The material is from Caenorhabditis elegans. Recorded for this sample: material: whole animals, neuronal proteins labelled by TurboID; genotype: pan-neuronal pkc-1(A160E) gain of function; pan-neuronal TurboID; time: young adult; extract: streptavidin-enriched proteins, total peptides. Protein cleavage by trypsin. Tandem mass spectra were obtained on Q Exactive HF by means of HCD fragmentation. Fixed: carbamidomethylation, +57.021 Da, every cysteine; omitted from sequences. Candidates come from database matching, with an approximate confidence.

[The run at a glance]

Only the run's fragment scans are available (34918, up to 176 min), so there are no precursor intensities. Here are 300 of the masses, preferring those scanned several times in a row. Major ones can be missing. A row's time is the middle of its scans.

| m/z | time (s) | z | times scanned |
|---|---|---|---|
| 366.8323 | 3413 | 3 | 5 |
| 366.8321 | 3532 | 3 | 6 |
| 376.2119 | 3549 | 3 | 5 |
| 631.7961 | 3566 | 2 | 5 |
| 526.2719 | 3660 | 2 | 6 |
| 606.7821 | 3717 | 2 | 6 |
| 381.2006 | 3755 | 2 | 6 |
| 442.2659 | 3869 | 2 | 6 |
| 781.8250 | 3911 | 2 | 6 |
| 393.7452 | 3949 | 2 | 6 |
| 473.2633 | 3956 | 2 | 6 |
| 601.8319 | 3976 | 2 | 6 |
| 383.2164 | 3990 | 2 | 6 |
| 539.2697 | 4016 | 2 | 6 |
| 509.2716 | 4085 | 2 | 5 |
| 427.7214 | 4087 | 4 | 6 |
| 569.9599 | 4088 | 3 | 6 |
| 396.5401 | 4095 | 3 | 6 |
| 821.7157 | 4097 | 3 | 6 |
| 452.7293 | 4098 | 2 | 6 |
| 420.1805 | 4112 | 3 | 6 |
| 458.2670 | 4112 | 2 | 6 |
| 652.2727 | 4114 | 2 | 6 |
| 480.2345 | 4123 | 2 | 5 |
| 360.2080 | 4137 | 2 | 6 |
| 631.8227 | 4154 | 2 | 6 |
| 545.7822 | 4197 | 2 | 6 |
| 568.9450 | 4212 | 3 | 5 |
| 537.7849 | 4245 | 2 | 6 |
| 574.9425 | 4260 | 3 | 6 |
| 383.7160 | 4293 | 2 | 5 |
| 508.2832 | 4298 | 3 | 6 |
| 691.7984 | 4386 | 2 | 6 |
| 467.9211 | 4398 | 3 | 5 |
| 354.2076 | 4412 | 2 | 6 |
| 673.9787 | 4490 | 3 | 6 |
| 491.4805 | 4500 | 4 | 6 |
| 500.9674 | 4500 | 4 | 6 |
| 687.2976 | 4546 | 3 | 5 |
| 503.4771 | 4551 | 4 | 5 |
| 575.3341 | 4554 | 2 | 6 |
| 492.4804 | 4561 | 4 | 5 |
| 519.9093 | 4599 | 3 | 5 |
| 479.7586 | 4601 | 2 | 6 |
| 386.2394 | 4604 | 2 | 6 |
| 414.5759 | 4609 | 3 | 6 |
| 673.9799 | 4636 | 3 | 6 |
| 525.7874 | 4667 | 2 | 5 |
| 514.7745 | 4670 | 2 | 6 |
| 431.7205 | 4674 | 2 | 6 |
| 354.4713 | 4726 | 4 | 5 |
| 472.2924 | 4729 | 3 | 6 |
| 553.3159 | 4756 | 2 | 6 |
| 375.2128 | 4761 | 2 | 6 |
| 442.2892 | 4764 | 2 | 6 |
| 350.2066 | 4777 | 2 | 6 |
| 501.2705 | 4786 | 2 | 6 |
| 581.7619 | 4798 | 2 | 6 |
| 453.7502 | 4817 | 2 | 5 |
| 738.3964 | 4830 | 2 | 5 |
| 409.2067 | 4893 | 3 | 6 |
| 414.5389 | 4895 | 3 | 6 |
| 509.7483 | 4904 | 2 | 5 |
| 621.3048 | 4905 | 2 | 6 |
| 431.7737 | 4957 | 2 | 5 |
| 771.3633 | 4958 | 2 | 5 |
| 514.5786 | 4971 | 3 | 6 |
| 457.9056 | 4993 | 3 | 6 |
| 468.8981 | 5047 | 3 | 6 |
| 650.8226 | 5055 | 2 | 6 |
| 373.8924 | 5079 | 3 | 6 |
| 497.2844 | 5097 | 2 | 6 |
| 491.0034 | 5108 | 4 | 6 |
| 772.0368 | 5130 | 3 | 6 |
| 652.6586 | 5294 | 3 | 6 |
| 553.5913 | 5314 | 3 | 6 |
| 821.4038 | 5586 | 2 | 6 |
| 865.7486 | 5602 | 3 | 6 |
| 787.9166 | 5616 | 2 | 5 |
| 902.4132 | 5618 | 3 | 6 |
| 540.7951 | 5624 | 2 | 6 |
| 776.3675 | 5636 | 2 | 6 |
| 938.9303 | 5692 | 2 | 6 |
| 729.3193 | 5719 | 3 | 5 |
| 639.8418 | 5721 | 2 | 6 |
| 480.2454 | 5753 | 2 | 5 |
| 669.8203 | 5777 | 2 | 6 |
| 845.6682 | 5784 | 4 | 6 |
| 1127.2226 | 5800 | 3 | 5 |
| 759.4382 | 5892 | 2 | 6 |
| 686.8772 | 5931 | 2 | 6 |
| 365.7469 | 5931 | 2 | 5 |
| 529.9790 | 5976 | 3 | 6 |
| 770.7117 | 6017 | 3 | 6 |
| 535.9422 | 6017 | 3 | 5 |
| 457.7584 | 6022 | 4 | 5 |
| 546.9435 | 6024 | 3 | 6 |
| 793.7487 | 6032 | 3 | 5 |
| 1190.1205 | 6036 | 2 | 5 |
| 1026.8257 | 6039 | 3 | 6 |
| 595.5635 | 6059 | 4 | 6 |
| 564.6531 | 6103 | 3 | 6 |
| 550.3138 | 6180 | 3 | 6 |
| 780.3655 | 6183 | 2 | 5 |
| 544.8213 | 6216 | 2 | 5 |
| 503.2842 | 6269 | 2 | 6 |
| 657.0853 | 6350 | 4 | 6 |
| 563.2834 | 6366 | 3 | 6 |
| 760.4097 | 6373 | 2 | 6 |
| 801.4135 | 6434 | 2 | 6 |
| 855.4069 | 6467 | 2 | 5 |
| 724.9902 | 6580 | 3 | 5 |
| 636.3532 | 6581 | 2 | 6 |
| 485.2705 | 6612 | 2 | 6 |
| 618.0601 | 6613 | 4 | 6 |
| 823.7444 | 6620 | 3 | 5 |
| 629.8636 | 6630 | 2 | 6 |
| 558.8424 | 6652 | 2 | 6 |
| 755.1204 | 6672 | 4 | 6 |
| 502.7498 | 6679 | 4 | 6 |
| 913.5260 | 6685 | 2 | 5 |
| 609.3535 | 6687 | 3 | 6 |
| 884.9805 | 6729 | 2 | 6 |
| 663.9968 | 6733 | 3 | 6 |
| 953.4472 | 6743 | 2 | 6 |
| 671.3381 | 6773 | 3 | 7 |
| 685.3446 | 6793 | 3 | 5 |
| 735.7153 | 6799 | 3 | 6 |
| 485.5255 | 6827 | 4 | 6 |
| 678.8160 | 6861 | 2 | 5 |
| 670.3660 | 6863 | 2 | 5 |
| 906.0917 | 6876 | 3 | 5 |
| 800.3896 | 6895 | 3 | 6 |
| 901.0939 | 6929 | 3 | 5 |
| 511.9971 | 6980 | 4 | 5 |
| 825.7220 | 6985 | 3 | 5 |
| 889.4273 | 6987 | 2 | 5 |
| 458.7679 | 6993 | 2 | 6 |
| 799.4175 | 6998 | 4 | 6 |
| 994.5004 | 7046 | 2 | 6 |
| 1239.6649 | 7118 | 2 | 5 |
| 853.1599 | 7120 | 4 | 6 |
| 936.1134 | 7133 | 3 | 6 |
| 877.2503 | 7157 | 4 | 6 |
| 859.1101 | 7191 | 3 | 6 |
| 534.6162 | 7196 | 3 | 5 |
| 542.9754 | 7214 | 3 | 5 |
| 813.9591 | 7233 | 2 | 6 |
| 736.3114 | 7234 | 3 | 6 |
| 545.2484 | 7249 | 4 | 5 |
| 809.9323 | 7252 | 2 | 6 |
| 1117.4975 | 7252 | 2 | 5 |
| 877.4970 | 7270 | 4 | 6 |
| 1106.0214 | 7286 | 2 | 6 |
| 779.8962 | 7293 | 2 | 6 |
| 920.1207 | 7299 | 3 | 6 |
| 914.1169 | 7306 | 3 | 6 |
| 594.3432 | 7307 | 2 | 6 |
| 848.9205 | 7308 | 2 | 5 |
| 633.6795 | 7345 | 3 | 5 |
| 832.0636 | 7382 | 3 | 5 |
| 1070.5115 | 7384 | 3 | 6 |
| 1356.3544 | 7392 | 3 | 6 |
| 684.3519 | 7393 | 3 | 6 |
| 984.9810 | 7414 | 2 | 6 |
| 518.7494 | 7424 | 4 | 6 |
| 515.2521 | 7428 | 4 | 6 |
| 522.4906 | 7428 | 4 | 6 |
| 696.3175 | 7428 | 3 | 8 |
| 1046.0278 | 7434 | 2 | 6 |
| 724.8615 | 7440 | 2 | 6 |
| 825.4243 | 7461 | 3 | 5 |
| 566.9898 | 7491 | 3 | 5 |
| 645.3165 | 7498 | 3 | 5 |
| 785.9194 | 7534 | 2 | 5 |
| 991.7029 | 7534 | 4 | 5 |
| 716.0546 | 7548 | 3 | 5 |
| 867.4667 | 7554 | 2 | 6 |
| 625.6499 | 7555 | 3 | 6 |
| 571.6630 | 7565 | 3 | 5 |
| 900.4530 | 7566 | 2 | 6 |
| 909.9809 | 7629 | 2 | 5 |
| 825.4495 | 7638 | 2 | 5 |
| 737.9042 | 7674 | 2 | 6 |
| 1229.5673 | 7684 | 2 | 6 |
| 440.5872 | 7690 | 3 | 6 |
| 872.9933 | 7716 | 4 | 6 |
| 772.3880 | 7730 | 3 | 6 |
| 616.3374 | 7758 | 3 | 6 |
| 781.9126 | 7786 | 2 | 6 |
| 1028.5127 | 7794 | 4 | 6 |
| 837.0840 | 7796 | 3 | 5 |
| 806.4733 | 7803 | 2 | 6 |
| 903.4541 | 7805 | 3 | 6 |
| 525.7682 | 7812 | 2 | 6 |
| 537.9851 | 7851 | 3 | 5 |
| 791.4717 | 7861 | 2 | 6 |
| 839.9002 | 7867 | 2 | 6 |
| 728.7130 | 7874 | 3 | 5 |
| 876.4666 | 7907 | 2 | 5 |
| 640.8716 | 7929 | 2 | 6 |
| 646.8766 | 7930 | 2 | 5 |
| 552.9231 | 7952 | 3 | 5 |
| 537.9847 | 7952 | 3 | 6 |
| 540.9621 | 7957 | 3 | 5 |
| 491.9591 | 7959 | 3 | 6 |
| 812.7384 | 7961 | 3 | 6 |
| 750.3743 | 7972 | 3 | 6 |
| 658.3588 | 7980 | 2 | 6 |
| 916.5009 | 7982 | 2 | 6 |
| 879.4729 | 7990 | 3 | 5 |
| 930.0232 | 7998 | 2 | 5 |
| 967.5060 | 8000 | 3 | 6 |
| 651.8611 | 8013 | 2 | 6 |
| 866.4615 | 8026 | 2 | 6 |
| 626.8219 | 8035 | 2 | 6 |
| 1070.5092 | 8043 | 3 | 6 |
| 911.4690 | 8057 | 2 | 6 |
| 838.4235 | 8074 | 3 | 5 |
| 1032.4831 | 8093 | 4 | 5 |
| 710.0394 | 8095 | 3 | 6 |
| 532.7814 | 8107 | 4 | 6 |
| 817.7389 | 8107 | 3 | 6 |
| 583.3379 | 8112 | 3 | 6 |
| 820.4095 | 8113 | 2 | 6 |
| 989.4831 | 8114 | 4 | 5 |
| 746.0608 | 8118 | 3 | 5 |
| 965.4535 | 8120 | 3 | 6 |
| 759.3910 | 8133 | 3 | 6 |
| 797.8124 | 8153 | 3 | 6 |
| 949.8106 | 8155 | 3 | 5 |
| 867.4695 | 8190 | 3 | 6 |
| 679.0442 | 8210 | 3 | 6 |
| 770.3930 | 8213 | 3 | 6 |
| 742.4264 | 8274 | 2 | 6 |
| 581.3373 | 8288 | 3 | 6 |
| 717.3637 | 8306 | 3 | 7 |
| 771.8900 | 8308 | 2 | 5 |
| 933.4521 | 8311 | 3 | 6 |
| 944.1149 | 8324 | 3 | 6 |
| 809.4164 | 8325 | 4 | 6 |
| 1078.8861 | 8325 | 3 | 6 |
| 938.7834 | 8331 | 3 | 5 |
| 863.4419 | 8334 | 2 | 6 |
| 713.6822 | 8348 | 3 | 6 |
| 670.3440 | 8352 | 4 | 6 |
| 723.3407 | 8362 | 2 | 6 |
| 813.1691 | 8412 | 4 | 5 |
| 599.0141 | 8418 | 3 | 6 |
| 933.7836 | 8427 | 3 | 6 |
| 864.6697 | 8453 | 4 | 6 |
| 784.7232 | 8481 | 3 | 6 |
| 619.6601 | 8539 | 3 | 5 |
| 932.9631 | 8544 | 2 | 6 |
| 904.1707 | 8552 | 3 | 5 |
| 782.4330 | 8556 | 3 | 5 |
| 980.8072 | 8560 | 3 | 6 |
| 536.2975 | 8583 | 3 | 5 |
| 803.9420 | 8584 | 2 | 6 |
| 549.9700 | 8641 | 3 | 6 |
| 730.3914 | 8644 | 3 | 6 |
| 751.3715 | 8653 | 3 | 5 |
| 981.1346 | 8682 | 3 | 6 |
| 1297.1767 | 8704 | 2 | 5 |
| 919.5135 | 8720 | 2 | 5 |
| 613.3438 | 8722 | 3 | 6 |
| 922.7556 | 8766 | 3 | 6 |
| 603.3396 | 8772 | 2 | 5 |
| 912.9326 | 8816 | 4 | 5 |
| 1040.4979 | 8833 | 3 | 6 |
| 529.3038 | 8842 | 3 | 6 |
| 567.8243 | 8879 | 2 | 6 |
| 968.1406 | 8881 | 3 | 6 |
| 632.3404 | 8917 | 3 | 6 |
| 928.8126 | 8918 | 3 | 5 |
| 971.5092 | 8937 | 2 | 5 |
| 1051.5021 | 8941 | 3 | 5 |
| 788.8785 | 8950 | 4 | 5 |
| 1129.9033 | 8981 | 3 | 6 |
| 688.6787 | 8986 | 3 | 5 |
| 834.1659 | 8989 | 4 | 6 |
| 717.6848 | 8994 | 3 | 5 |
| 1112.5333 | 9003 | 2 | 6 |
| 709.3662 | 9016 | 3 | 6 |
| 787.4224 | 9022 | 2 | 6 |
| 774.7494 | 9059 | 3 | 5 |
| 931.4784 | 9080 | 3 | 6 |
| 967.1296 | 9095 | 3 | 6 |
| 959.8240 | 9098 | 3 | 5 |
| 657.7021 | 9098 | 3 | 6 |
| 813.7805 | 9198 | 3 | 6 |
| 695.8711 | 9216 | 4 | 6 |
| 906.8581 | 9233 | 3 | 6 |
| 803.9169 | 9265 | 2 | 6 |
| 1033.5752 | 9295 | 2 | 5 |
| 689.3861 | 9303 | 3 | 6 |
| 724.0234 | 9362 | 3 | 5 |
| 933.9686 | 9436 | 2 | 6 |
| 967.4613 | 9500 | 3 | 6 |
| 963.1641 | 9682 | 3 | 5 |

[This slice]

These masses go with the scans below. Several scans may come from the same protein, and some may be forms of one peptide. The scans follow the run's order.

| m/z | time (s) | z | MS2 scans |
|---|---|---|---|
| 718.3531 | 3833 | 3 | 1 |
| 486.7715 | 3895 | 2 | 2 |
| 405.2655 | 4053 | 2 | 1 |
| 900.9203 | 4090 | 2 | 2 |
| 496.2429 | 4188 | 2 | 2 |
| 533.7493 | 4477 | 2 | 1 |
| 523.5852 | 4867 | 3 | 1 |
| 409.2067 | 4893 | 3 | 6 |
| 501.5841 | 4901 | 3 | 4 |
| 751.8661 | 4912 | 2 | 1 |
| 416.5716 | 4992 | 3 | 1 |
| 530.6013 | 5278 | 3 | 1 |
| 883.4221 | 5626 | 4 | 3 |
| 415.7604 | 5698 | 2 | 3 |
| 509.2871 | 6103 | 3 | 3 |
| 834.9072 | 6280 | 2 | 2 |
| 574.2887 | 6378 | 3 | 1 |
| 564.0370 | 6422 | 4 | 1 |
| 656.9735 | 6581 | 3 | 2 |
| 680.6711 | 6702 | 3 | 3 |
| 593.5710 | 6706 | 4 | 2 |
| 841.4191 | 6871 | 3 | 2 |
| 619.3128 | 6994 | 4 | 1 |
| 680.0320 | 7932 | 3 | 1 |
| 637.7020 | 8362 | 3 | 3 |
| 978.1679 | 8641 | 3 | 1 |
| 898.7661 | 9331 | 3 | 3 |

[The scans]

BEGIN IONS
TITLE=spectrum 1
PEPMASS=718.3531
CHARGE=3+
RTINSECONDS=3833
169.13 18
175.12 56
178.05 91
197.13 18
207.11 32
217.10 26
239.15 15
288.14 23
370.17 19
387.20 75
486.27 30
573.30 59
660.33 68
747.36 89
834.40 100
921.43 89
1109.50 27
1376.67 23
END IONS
Peak annotations: y1 +R (175.12); y3 +PD (387.20); y4 +V (486.27); y5 +S (573.30); y6 +S (660.33); y7 +S (747.36); y8 +S (834.40); y9 +S (921.43); y11 +ST (1109.50); y14 +PVA (1376.67); y3-NH3 (370.17); b2-H2O (217.10); b3-H2O (288.14); a2 (207.11); int. PV-CO (169.13); int. PV (197.13)
Proposed peptide: FSASQQKPVASTSSSSSVPDR (0.99)
Source protein: Small ribosomal subunit protein uS2m (mrps-2, O17004)

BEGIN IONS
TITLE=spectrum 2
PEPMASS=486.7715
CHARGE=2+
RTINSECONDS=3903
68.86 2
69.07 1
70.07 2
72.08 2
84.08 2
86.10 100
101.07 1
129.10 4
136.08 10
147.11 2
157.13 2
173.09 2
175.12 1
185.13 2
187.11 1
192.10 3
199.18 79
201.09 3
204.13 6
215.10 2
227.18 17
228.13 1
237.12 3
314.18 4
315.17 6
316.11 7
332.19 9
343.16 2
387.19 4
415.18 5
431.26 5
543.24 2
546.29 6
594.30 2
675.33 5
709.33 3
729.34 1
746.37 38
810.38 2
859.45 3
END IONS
Peak annotations: y1 +K (147.11); y2 +G (204.13); y3 +Q (332.19); y4 +V (431.26); y5 +D (546.29); y6 +E (675.33); y7 +A (746.37); y8 +I (859.45); b2 +LI (227.18); y1-H2O (129.10); y2-NH3 (187.11); y3-H2O (314.18); y3-NH3 (315.17); y7-NH3 (729.34); a2 (199.18); int. IA-CO (157.13); int. AE-CO (173.09); int. IA (185.13); int. AE (201.09); int. DV (215.10); int. VQ (228.13); int. AED (316.11); int. DVQ (343.16); int. AEDV (415.18); immonium V (72.08); immonium K-NH3 (84.08); immonium L/I (86.10); immonium Q (101.07)
Proposed peptide: LIAEDVQGK (0.99)
Source protein: Small ribosomal subunit protein eS1 (rps-3A, P48154)

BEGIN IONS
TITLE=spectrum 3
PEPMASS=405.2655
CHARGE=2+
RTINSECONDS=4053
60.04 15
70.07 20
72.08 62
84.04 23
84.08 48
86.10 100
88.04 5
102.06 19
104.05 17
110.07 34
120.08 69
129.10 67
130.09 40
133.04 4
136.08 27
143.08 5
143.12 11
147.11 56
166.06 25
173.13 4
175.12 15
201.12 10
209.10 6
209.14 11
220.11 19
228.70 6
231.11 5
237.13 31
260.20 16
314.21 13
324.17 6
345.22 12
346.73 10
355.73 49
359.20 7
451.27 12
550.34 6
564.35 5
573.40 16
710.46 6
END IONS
Peak annotations: y1 +K (147.11); y2 +I (260.20); y5 +SIL (573.40); y6 +H (710.46); y6++ (355.73); b2 +VH (237.13); b3 +S (324.17); b5 +IL (550.34); y1-H2O (129.10); y1-NH3 (130.09); y6-H2O++ (346.73); a2 (209.14); int. SI-CO (173.13); int. SI (201.12); int. SIL (314.21); int. HSIL (451.27); immonium S (60.04); immonium V (72.08); immonium K-NH3 (84.08); immonium L/I (86.10); immonium H (110.07)
Proposed peptide: VHSILIK (0.95)
Source protein: Thioredoxin-like protein (txl-1, G5EES9)

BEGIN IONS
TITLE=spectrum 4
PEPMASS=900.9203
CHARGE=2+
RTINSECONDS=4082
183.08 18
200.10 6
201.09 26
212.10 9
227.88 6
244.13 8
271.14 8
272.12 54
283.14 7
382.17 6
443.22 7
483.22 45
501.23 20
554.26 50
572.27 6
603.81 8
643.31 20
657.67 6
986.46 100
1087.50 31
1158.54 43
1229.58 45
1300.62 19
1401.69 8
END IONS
Peak annotations: y8 (986.46); y9 +T (1087.50); y10 +A (1158.54); y11 +A (1229.58); y12 +A (1300.62); b2 +[Acetyl]-SA (201.09); b3 +A (272.12); b5 +QT (501.23); b6 +A (572.27); b7 +A (643.31); b2-H2O (183.08); b4-H2O (382.17); b5-H2O (483.22); b6-H2O (554.26); a3 (244.13); int. AQ (200.10); int. AAQ (271.14)
Proposed peptide: [Acetyl]-SAAQTAAATPAEQEEQR (0.90)
Source protein: Prefoldin subunit 2 (pfd-2, Q9N5M2)

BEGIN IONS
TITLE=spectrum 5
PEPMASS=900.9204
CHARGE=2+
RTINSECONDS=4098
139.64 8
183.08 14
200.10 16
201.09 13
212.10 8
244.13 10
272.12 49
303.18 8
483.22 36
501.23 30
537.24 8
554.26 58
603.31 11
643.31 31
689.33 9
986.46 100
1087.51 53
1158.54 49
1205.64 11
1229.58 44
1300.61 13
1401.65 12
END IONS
Same precursor as scan 4 and at about the same time. Shared peaks include that scan's b3, b5, b7, y8, y9, y10, y11 and y12.
Peak annotations: y2 +QR (303.18); y5 +QEE (689.33); y8 +PAE (986.46); y9 +T (1087.51); y10 +A (1158.54); y11 +A (1229.58); y12 +A (1300.61); y13 +T (1401.65); b2 +[Acetyl]-SA (201.09); b3 +A (272.12); b5 +QT (501.23); b7 +AA (643.31); b2-H2O (183.08); b5-H2O (483.22); b6-H2O (554.26); a3 (244.13); int. AQ (200.10)
Proposed peptide: [Acetyl]-SAAQTAAATPAEQEEQR (0.99)
Source protein: Prefoldin subunit 2 (pfd-2, Q9N5M2)

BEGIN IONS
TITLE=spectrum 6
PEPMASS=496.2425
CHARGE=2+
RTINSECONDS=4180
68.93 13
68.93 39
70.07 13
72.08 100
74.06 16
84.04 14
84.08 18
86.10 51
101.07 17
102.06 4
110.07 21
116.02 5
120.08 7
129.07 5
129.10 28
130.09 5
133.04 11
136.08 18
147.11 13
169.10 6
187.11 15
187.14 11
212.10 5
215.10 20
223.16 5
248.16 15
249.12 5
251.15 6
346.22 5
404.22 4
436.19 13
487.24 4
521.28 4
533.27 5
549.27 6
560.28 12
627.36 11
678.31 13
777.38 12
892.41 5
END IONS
Peak annotations: y1 +K (147.11); y3 +CE (436.19); y4 +I (549.27); y5 +E (678.31); y6 +V (777.38); y7 +D (892.41); b2 +VD (215.10); y1-H2O (129.10); y1-NH3 (130.09); a2 (187.11); immonium V (72.08); immonium E-H2O (84.04); immonium K-NH3 (84.08); immonium L/I (86.10); immonium E (102.06); immonium C(cam) (133.04)
Proposed peptide: VDVEICEK (0.99)
Source protein: Thioredoxin-like protein (txl-1, G5EES9)

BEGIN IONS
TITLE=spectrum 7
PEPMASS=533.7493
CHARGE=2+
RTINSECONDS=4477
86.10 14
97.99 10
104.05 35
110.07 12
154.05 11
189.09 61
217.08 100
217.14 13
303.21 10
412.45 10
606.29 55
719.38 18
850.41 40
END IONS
Peak annotations: y5 (606.29); y6 +I (719.38); y7 +M (850.41); b2 +SE (217.08); a2 (189.09); immonium L/I (86.10); immonium M (104.05)
Proposed peptide: SEMIGCIEK (0.90)
Source protein: Small ribosomal subunit protein eS1 (rps-3A, P48154)

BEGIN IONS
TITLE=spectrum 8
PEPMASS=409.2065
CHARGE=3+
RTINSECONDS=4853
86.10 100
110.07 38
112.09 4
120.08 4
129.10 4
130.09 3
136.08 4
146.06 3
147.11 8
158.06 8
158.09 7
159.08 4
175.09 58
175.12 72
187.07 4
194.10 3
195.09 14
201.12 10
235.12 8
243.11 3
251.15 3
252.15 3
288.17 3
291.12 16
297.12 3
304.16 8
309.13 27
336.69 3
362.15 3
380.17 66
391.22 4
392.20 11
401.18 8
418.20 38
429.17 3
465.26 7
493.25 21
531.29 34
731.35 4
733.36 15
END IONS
Peak annotations: none made
Proposed peptide: no confident match

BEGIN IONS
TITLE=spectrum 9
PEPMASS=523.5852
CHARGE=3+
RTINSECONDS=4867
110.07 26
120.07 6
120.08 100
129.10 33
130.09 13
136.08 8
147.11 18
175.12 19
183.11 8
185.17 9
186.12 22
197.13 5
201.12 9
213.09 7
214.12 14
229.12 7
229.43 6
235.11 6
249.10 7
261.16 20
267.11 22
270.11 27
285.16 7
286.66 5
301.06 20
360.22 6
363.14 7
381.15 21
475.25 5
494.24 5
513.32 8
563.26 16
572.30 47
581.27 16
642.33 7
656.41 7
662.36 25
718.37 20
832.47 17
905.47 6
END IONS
Peak annotations: y1 +K (147.11); y2 +N (261.16); y3 +V (360.22); y4 +D (475.25); y5 +P (572.30); y5++ (286.66); b2 +EH (267.11); b3 +N (381.15); b4 +I (494.24); b5 +S (581.27); y1-H2O (129.10); y1-NH3 (130.09); b2-H2O (249.10); b3-H2O (363.14); b5-H2O (563.26); int. IS-H2O (183.11); int. VN-CO (186.12); int. IS (201.12); int. PD (213.09); int. VN (214.12); int. PGD (270.11); immonium H (110.07); immonium F (120.08)
Proposed peptide: EHNISPGDFPDVNK (0.99)
Source protein: Receptor-mediated endocytosis 1 isoform II (Q7KFZ3)

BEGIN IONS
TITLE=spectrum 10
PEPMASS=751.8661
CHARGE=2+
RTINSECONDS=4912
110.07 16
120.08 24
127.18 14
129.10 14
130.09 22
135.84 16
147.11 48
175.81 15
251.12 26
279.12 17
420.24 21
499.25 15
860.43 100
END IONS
Peak annotations: y1 +K (147.11); y4 +SSV (420.24); y8 (860.43); y9++ +H (499.25); b2 +FM (279.12); y1-H2O (129.10); y1-NH3 (130.09); a2 (251.12); immonium H (110.07); immonium F (120.08)
Proposed peptide: FMLNHPEVDSSVK (0.90)
Source protein: 26S proteasome non-ATPase regulatory subunit 6 (rpn-7, Q20585)

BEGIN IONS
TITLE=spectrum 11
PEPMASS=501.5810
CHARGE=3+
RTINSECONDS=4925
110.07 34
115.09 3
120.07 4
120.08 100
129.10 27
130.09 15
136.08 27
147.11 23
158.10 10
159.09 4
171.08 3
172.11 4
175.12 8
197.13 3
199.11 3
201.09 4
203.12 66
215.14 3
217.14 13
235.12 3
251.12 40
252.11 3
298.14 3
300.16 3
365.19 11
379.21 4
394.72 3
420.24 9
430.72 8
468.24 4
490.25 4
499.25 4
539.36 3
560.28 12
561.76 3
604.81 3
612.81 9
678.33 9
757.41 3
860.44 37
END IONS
Same neutral mass as scan 10, at another charge and at about the same time. The peaks in common include scan 10's y1, y4, y8 and y9++.
Peak annotations: y1 +K (147.11); y4 +SSV (420.24); y8 (860.44); y8++ (430.72); y9++ +H (499.25); y11++ +LN (612.81); y12++ +M (678.33); y1-H2O (129.10); y1-NH3 (130.09); y9-H2O++ (490.25); a2 (251.12); int. HP (235.12); int. NH (252.11); int. LNH (365.19); immonium H (110.07); immonium F (120.08)
Proposed peptide: FMLNHPEVDSSVK (0.99)
Source protein: 26S proteasome non-ATPase regulatory subunit 6 (rpn-7, Q20585)

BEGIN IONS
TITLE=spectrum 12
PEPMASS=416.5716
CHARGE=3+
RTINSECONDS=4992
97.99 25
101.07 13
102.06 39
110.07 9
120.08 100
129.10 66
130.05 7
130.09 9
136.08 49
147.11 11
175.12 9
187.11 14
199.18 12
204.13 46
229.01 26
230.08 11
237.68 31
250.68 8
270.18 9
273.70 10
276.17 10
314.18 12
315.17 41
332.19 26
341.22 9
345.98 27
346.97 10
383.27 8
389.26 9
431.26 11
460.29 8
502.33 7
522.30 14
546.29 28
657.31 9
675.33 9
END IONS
Against scan 2, this peptide measures about 275.16 Da heavier. Recurring here: scan 2's y1, y2, y3, y4, y5 and y6. Moved by the same mass: scan 2's b2 to 502.33 (b4 here).
Peak annotations: y1 +K (147.11); y2 +G (204.13); y3 +Q (332.19); y4 +V (431.26); y5 +D (546.29); y6 +E (675.33); b2 +FK (276.17); b3 +L (389.26); b4 +I (502.33); y1-H2O (129.10); y1-NH3 (130.09); y2-NH3 (187.11); y3-H2O (314.18); y3-NH3 (315.17); y6-H2O (657.31); immonium Q (101.07); immonium E (102.06); immonium F (120.08)
Proposed peptide: FKLIAEDVQGK (0.99)
Source protein: Small ribosomal subunit protein eS1 (rps-3A, P48154)

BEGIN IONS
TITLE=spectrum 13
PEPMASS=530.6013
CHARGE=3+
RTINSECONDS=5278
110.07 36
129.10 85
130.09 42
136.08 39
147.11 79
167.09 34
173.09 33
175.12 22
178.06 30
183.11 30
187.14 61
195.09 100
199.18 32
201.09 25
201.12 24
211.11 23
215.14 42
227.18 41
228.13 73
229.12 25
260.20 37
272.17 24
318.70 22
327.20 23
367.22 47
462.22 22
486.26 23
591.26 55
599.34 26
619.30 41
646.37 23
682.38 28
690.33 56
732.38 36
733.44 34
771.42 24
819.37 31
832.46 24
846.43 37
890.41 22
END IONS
Peak annotations: y1 +K (147.11); y4 +DAE (462.22); y5 +E (591.26); y6 +V (690.33); y7 +E (819.37); y8 +A (890.41); b4 (486.26); b5 +I (599.34); b7 +TA (771.42); y1-H2O (129.10); y1-NH3 (130.09); b6-H2O (682.38)
Proposed peptide: KIDEITAEVEDAEK (0.99)
Source protein: 26S proteasome non-ATPase regulatory subunit 6 (rpn-7, Q20585)

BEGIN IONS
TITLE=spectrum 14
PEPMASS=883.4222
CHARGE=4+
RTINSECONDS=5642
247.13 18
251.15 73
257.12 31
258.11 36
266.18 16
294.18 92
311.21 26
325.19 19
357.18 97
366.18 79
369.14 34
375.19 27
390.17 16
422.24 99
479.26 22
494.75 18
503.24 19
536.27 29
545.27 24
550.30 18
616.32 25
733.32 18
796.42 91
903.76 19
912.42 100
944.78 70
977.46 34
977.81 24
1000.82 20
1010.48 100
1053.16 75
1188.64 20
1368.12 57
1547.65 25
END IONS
Peak annotations: y2 +EV (247.13); y3 +Q (375.19); y7 (796.42); b2 +LH (251.15); b3 +D (366.18); b4 +L (479.26); b5 +H (616.32); b9++ (494.75); b10++ +T (545.27); b25++ (1368.12); b25+++ (912.42); b26+++ +P (944.78); y3-H2O (357.18); b10-H2O++ (536.27); int. QQ (257.12); int. QE (258.11); int. PPV (294.18); int. PVQ (325.19); int. PPVQ (422.24); int. HDLH (503.24); int. PPVQQ (550.30)
Proposed peptide: LHDLHGDSITVGADGEKVDRPDDYEPPVQQEV (0.90)
Source protein: Small ribosomal subunit protein eS1 (rps-3A, P48154)

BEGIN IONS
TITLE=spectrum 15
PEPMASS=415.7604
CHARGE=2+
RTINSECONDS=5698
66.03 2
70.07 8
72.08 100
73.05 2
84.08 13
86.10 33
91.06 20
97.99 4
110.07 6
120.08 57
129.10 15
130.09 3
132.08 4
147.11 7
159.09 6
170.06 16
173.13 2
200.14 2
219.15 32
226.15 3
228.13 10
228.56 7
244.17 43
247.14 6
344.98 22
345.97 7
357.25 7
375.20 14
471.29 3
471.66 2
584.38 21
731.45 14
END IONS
Peak annotations: y1 +K (147.11); y2 +P (244.17); y3 +L (357.25); y4 +N (471.29); y5 +I (584.38); y6 +F (731.45); b2 +VF (247.14); y1-H2O (129.10); y1-NH3 (130.09); y2-H2O (226.15); a2 (219.15); int. IN-CO (200.14); int. IN (228.13); int. FIN (375.20); immonium P (70.07); immonium V (72.08); immonium K-NH3 (84.08); immonium L/I (86.10); immonium F (120.08)
Proposed peptide: VFINLPK (0.99)
Source protein: Thioredoxin-like protein (txl-1, G5EES9)

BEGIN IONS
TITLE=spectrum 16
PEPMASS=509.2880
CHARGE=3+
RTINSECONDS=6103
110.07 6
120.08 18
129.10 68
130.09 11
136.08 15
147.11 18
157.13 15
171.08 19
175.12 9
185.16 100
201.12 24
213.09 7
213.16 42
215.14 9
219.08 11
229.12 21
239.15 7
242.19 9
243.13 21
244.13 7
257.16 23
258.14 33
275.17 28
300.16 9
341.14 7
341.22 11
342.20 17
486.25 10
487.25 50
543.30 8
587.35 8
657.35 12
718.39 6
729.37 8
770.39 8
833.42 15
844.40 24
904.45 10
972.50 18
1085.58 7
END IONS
Peak annotations: y1 +K (147.11); y2 +Q (275.17); y4 +PD (487.25); y4++ (244.13); y6 +LE (729.37); y7 +D (844.40); y8 +K (972.50); y9 +I (1085.58); y9++ (543.30); y11++ +EV (657.35); b2 +VL (213.16); b3 +E (342.20); y1-H2O (129.10); y1-NH3 (130.09); y2-H2O (257.16); y2-NH3 (258.14); a2 (185.16); int. EV-CO (201.12); int. PD (213.09); int. LE-CO (215.14); int. EV (229.12); int. IK (242.19); int. LE (243.13); int. PDQ (341.14); int. KDLE (486.25)
Proposed peptide: VLEVIKDLEPDQK (0.99)
Source protein: Prefoldin subunit 2 (pfd-2, Q9N5M2)

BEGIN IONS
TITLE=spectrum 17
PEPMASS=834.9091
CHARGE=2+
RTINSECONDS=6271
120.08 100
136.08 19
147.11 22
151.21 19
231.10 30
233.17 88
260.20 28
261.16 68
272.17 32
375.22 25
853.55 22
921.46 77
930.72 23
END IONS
Peak annotations: y1 +K (147.11); y2 +L (260.20); y3 +D (375.22); y8 (921.46); b2 +FL (261.16); a2 (233.17); int. TE (231.10); immonium F (120.08)
Proposed peptide: FLTEEQGFENVDLK (0.90)
Source protein: Phosphoinositide phospholipase C (plc-4, Q21754)

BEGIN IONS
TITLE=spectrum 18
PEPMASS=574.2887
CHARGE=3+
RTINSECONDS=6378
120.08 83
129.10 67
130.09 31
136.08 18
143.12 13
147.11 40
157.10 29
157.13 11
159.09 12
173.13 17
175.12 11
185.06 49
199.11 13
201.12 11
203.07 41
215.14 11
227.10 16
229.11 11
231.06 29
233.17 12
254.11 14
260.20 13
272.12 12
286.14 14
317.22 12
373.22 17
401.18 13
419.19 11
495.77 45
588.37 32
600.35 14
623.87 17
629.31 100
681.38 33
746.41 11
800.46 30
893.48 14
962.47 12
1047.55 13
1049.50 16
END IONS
Peak annotations: y1 +K (147.11); y2 +L (260.20); y3 +G (317.22); y6 +SLA (588.37); y11++ (623.87); y12++ +D (681.38); b2 +DD (231.06); y1-H2O (129.10); y1-NH3 (130.09); a2 (203.07); immonium F (120.08)
Proposed peptide: DDEDFRNQLSLAGLK (0.99)
Source protein: Thioredoxin-like protein (txl-1, G5EES9)

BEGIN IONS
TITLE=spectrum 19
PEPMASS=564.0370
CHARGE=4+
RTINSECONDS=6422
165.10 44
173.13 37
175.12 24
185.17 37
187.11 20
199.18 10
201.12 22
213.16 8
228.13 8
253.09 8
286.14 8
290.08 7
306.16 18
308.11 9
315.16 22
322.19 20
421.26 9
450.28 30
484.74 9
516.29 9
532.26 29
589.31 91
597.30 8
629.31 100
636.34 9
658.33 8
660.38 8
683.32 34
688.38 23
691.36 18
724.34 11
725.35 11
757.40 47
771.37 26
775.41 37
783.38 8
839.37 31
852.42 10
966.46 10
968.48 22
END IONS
Peak annotations: y3 +FRK (450.28); y5 +AD (636.34); y7 +SE (852.42); y8 +N (966.46); y10++ +LN (597.30); y12++ +GD (683.32); y14++ +SL (783.38); b5 (589.31); b6 +V (688.38); b7 +S (775.41); b7-H2O (757.40); a6 (660.38); int. LGD (286.14)
Proposed peptide: GRVFEVSLGDLNNSEADFRK (0.90)
Source protein: Small ribosomal subunit protein eS1 (rps-3A, P48154)

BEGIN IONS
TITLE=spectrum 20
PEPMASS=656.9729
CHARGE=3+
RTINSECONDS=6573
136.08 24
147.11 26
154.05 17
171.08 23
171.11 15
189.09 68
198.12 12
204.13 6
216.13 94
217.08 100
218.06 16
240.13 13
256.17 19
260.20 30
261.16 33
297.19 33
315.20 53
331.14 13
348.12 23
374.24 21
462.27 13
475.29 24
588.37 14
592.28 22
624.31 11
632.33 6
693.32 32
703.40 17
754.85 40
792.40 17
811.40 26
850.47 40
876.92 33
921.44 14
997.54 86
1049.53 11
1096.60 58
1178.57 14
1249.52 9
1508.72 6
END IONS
Peak annotations: y1 +K (147.11); y2 +L (260.20); y5 +GCD (592.28); y6 +T (693.32); y7 +V (792.40); y8 +E (921.44); y9 +K (1049.53); y10 +E (1178.57); y13 +GCI (1508.72); y13++ (754.85); y14++ +I (811.40); y15++ +M (876.92); b2 +SE (217.08); b3 +M (348.12); a2 (189.09); int. IG (171.11); int. GC (218.06); int. IGC (331.14)
Proposed peptide: SEMIGCIEKEVTGCDLK (0.99)
Source protein: Small ribosomal subunit protein eS1 (rps-3A, P48154)

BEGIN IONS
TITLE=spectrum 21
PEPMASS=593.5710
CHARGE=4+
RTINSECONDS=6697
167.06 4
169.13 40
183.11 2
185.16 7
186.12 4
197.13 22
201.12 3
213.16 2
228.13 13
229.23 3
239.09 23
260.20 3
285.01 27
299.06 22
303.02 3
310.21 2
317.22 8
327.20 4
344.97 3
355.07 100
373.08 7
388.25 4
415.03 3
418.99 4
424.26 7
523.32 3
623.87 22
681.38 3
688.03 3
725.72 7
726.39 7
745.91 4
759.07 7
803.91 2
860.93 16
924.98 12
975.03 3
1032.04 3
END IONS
Relative to scan 18, the neutral mass is about 650.41 Da heavier. Shared peaks include that scan's y2, y3, y11++ and y12++.
Peak annotations: y2 +LK (260.20); y3 +G (317.22); y4 +A (388.25); y11++ (623.87); y12++ +D (681.38); y13++ +E (745.91); y15++ +DD (860.93); y16++ +K (924.98); y18+++ +NV (688.03); y19+++ +I (725.72); b2 +PV (197.13); b3 +I (310.21); b4 +N (424.26); a2 (169.13); int. VIN (327.20)
Proposed peptide: PVINVKDDEDFRNQLSLAGLK (0.99)
Source protein: Thioredoxin-like protein (txl-1, G5EES9)

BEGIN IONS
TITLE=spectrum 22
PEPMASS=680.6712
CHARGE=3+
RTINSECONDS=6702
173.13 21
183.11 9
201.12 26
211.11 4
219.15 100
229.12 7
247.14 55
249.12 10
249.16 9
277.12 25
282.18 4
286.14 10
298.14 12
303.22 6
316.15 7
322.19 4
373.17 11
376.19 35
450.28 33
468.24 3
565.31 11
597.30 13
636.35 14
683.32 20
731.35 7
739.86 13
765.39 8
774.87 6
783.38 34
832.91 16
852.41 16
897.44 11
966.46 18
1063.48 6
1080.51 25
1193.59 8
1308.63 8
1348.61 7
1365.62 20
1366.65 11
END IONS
Against scan 19, the neutral mass is about 213.13 Da lighter. The peaks in common include scan 19's y3, y5, y8, y10++, y12++ and y14++. Moved by the same mass: scan 19's b5 to 376.19 (b3 here).
Peak annotations: y2 +RK (303.22); y3 +F (450.28); y4 +D (565.31); y5 +A (636.35); y6 +E (765.39); y8 +NS (966.46); y9 +N (1080.51); y10 +L (1193.59); y10++ (597.30); y11 +D (1308.63); y12 +G (1365.62); y12++ (683.32); y13++ +L (739.86); y14++ +S (783.38); y15++ +V (832.91); y16++ +E (897.44); b2 +VF (247.14); b3 +E (376.19); y9-NH3 (1063.48); y12-NH3 (1348.61); y13-NH3++ (731.35); y14-NH3++ (774.87); a2 (219.15); int. SL-CO (173.13); int. SL-H2O (183.11); int. SL (201.12); int. EV-H2O (211.11); int. EV (229.12); int. FE-CO (249.12); int. FE (277.12); int. LGD (286.14); int. EVS-H2O (298.14); int. EVS (316.15); int. SLGD (373.17)
Proposed peptide: VFEVSLGDLNNSEADFRK (0.99)
Source protein: Small ribosomal subunit protein eS1 (rps-3A, P48154)

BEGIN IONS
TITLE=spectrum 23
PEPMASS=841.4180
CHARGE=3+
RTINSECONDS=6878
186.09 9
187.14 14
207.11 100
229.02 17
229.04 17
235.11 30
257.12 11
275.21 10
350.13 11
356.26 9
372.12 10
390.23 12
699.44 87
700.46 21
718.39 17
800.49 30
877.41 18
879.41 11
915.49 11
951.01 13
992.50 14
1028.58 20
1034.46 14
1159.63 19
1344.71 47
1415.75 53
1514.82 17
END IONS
Peak annotations: y2 +KK (275.21); y3 +D (390.23); y6 +PLV (699.44); y7 +T (800.49); y10 +MDL (1159.63); y12 +GQ (1344.71); y13 +A (1415.75); y14 +V (1514.82); y17++ +DSL (915.49); y18++ +A (951.01); b2 +YA (235.11); b3 +D (350.13); a2 (207.11); int. GQ (186.09); int. AGQ (257.12)
Proposed peptide: YADNSAADSLVAGQMDLTPLVDKK (0.99)
Source protein: Thioredoxin-like protein (txl-1, G5EES9)

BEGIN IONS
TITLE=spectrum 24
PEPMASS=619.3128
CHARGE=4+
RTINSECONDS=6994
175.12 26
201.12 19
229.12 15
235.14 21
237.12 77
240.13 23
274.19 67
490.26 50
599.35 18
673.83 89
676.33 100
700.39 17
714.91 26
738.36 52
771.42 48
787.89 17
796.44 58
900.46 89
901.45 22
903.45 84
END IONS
Peak annotations: y1 +R (175.12); y2 +V (274.19); y4 +SE (490.26); y6 +GE (676.33); y8 +NL (903.45); y12++ (673.83); y13++ +E (738.36); y14++ +V (787.89); b5 (599.35); b6 +T (700.39); b7 +A (771.42); b8 +E (900.46); y4-NH3++ (237.12); int. ID-CO (201.12); int. ID (229.12)
Proposed peptide: KIDEITAEVEDAEKNLGESEVR (0.99)
Source protein: 26S proteasome non-ATPase regulatory subunit 6 (rpn-7, Q20585)

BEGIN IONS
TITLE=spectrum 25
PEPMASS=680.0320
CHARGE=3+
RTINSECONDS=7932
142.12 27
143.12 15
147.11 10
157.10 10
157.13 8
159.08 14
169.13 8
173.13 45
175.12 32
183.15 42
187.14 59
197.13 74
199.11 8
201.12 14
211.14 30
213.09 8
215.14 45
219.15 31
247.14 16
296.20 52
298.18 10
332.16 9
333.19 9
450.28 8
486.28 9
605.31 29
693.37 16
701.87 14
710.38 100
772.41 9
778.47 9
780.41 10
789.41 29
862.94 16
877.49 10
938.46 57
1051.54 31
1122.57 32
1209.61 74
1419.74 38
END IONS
Peak annotations: y1 +R (175.12); y3 +FK (450.28); y5 +NE (693.37); y7 +NM (938.46); y8 +L (1051.54); y9 +A (1122.57); y10 +S (1209.61); y10++ (605.31); y12 +PL (1419.74); y12++ (710.38); y14++ +GT (789.41); y15++ +F (862.94); b2 +LT (215.14); y12-NH3++ (701.87); y14-H2O++ (780.41); b2-H2O (197.13); b3-H2O (296.20); a2 (187.14); int. GT (159.08); int. TV-CO (173.13); int. PL-CO (183.15); int. TP (199.11); int. TV (201.12); int. PL (211.14); int. VF-CO (219.15); int. VF (247.14); int. PLS (298.18)
Proposed peptide: LTVFGTPLSALNMNEFKR (0.99)
Source protein: Thioredoxin-like protein (txl-1, G5EES9)

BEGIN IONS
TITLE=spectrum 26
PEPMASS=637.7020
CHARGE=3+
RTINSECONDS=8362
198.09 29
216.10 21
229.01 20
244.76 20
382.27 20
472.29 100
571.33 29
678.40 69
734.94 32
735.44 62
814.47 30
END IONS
Peak annotations: y4 (472.29); y7 +VKD (814.47); y10++ +LDV (571.33); y12++ +TL (678.40); y13++ +I (734.94); b3 +GGT (216.10); b3-H2O (198.09)
Proposed peptide: GGTNIITLLDVVKDPISR (0.90)
Source protein: Casein kinase II subunit alpha (kin-3, P18334)

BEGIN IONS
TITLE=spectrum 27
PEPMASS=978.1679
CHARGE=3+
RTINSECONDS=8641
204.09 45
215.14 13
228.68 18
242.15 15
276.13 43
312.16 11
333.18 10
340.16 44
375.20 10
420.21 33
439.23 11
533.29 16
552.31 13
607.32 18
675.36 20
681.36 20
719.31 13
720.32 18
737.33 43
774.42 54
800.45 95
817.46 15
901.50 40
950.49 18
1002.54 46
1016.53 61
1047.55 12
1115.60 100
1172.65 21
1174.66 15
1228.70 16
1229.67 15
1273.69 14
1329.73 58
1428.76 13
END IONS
Peak annotations: y3 +GEK (333.18); y4 +S (420.21); y5 +L (533.29); y8 +PGI (800.45); y9 +T (901.50); y10 +D (1016.53); y11 +V (1115.60); y12 +I (1228.70); y13 +T (1329.73); b2 +FQ (276.13); b6 (737.33); b6-H2O (719.31); int. TL (215.14); int. PNQ (340.16); int. PNQV (439.23); int. PNQVL (552.31); int. PNQVLE (681.36)
Proposed peptide: FQCSTLPNQVLESVTIVDTPGILSGEK (0.90)
Source protein: Receptor-mediated endocytosis 1 isoform II (Q7KFZ3)

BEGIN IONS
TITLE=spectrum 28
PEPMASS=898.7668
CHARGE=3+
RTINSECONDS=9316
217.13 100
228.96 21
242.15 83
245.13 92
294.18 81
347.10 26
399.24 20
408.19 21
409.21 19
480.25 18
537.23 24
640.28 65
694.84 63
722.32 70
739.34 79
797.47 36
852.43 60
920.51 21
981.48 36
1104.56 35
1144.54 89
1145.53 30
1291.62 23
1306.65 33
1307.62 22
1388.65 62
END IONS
Peak annotations: y2 +FK (294.18); y3 +D (409.21); y4 +A (480.25); y5 +C (640.28); y6 +V (739.34); y7 +L (852.43); y8 +E (981.48); y9 +Y (1144.54); y10 +F (1291.62); y11 +P (1388.65); y11++ (694.84); b2 +LQ (242.15); b9 (1104.56); b11 +MA (1306.65); y6-NH3 (722.32); int. PF-CO (217.13); int. PF (245.13); int. CAD (347.10); int. PFY (408.19); int. PFYE (537.23)
Proposed peptide: LQETIKEFDMAPFYELVCADFK (0.99)
Source protein: 26S proteasome non-ATPase regulatory subunit 6 (rpn-7, Q20585)

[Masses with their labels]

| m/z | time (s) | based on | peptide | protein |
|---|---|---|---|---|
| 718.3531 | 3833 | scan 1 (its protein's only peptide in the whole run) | FSASQQKPVASTSSSSSVPDR | mrps-2 (rests on one peptide) |
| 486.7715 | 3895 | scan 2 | LIAEDVQGK | rps-3A |
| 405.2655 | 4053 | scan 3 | VHSILIK | txl-1 |
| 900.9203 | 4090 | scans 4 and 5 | [Acetyl]-SAAQTAAATPAEQEEQR | pfd-2 |
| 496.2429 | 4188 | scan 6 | VDVEICEK | txl-1 |
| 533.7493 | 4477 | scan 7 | SEMIGCIEK | rps-3A |
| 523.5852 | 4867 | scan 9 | EHNISPGDFPDVNK | Receptor-mediated endocytosis 1 isoform II (Q7KFZ3) |
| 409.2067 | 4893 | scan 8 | unknown | - |
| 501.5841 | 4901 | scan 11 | FMLNHPEVDSSVK | rpn-7 |
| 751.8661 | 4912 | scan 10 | FMLNHPEVDSSVK | rpn-7 |
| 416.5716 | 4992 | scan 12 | FKLIAEDVQGK | rps-3A |
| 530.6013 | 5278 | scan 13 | KIDEITAEVEDAEK | rpn-7 |
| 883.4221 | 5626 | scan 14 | LHDLHGDSITVGADGEKVDRPDDYEPPVQQEV | rps-3A |
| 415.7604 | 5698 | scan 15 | VFINLPK | txl-1 |
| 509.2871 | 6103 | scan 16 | VLEVIKDLEPDQK | pfd-2 |
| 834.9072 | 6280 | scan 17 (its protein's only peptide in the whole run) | FLTEEQGFENVDLK | plc-4 (rests on one peptide) |
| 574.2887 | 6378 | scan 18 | DDEDFRNQLSLAGLK | txl-1 |
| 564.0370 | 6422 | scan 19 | GRVFEVSLGDLNNSEADFRK | rps-3A |
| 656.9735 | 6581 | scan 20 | SEMIGCIEKEVTGCDLK | rps-3A |
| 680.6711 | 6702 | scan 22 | VFEVSLGDLNNSEADFRK | rps-3A |
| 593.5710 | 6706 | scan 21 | PVINVKDDEDFRNQLSLAGLK | txl-1 |
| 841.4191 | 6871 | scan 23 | YADNSAADSLVAGQMDLTPLVDKK | txl-1 |
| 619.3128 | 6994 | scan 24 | KIDEITAEVEDAEKNLGESEVR | rpn-7 |
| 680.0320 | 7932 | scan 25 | LTVFGTPLSALNMNEFKR | txl-1 |
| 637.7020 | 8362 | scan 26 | GGTNIITLLDVVKDPISR | kin-3 |
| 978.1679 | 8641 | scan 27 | FQCSTLPNQVLESVTIVDTPGILSGEK | Receptor-mediated endocytosis 1 isoform II (Q7KFZ3) |
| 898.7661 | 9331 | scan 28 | LQETIKEFDMAPFYELVCADFK | rpn-7 |

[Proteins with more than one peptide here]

- Scans 2, 7, 12, 14, 19, 20 and 22: 7 peptides of Small ribosomal subunit protein eS1 (rps-3A, P48154). These scans cover residues 62-92, 164-180 and 226-257 of its 257 residues.
- Scans 3, 6, 15, 18, 21, 23 and 25: 7 peptides of Thioredoxin-like protein (txl-1, G5EES9). These scans cover residues 2-22, 58-65, 105-128, 171-177, 189-195 and 257-274 of its 284 residues.
- Scans 4, 5 and 16: 2 peptides of Prefoldin subunit 2 (pfd-2, Q9N5M2). These scans cover residues 2-18 and 51-63 of its 141 residues.
- Scans 9 and 27: 2 peptides of Receptor-mediated endocytosis 1 isoform II (Q7KFZ3). These scans cover residues 416-442 and 625-638 of its 835 residues.
- Scans 10, 11, 13, 24 and 28: 4 peptides of 26S proteasome non-ATPase regulatory subunit 6 (rpn-7, Q20585). These scans cover residues 36-48, 55-76 and 94-115 of its 410 residues.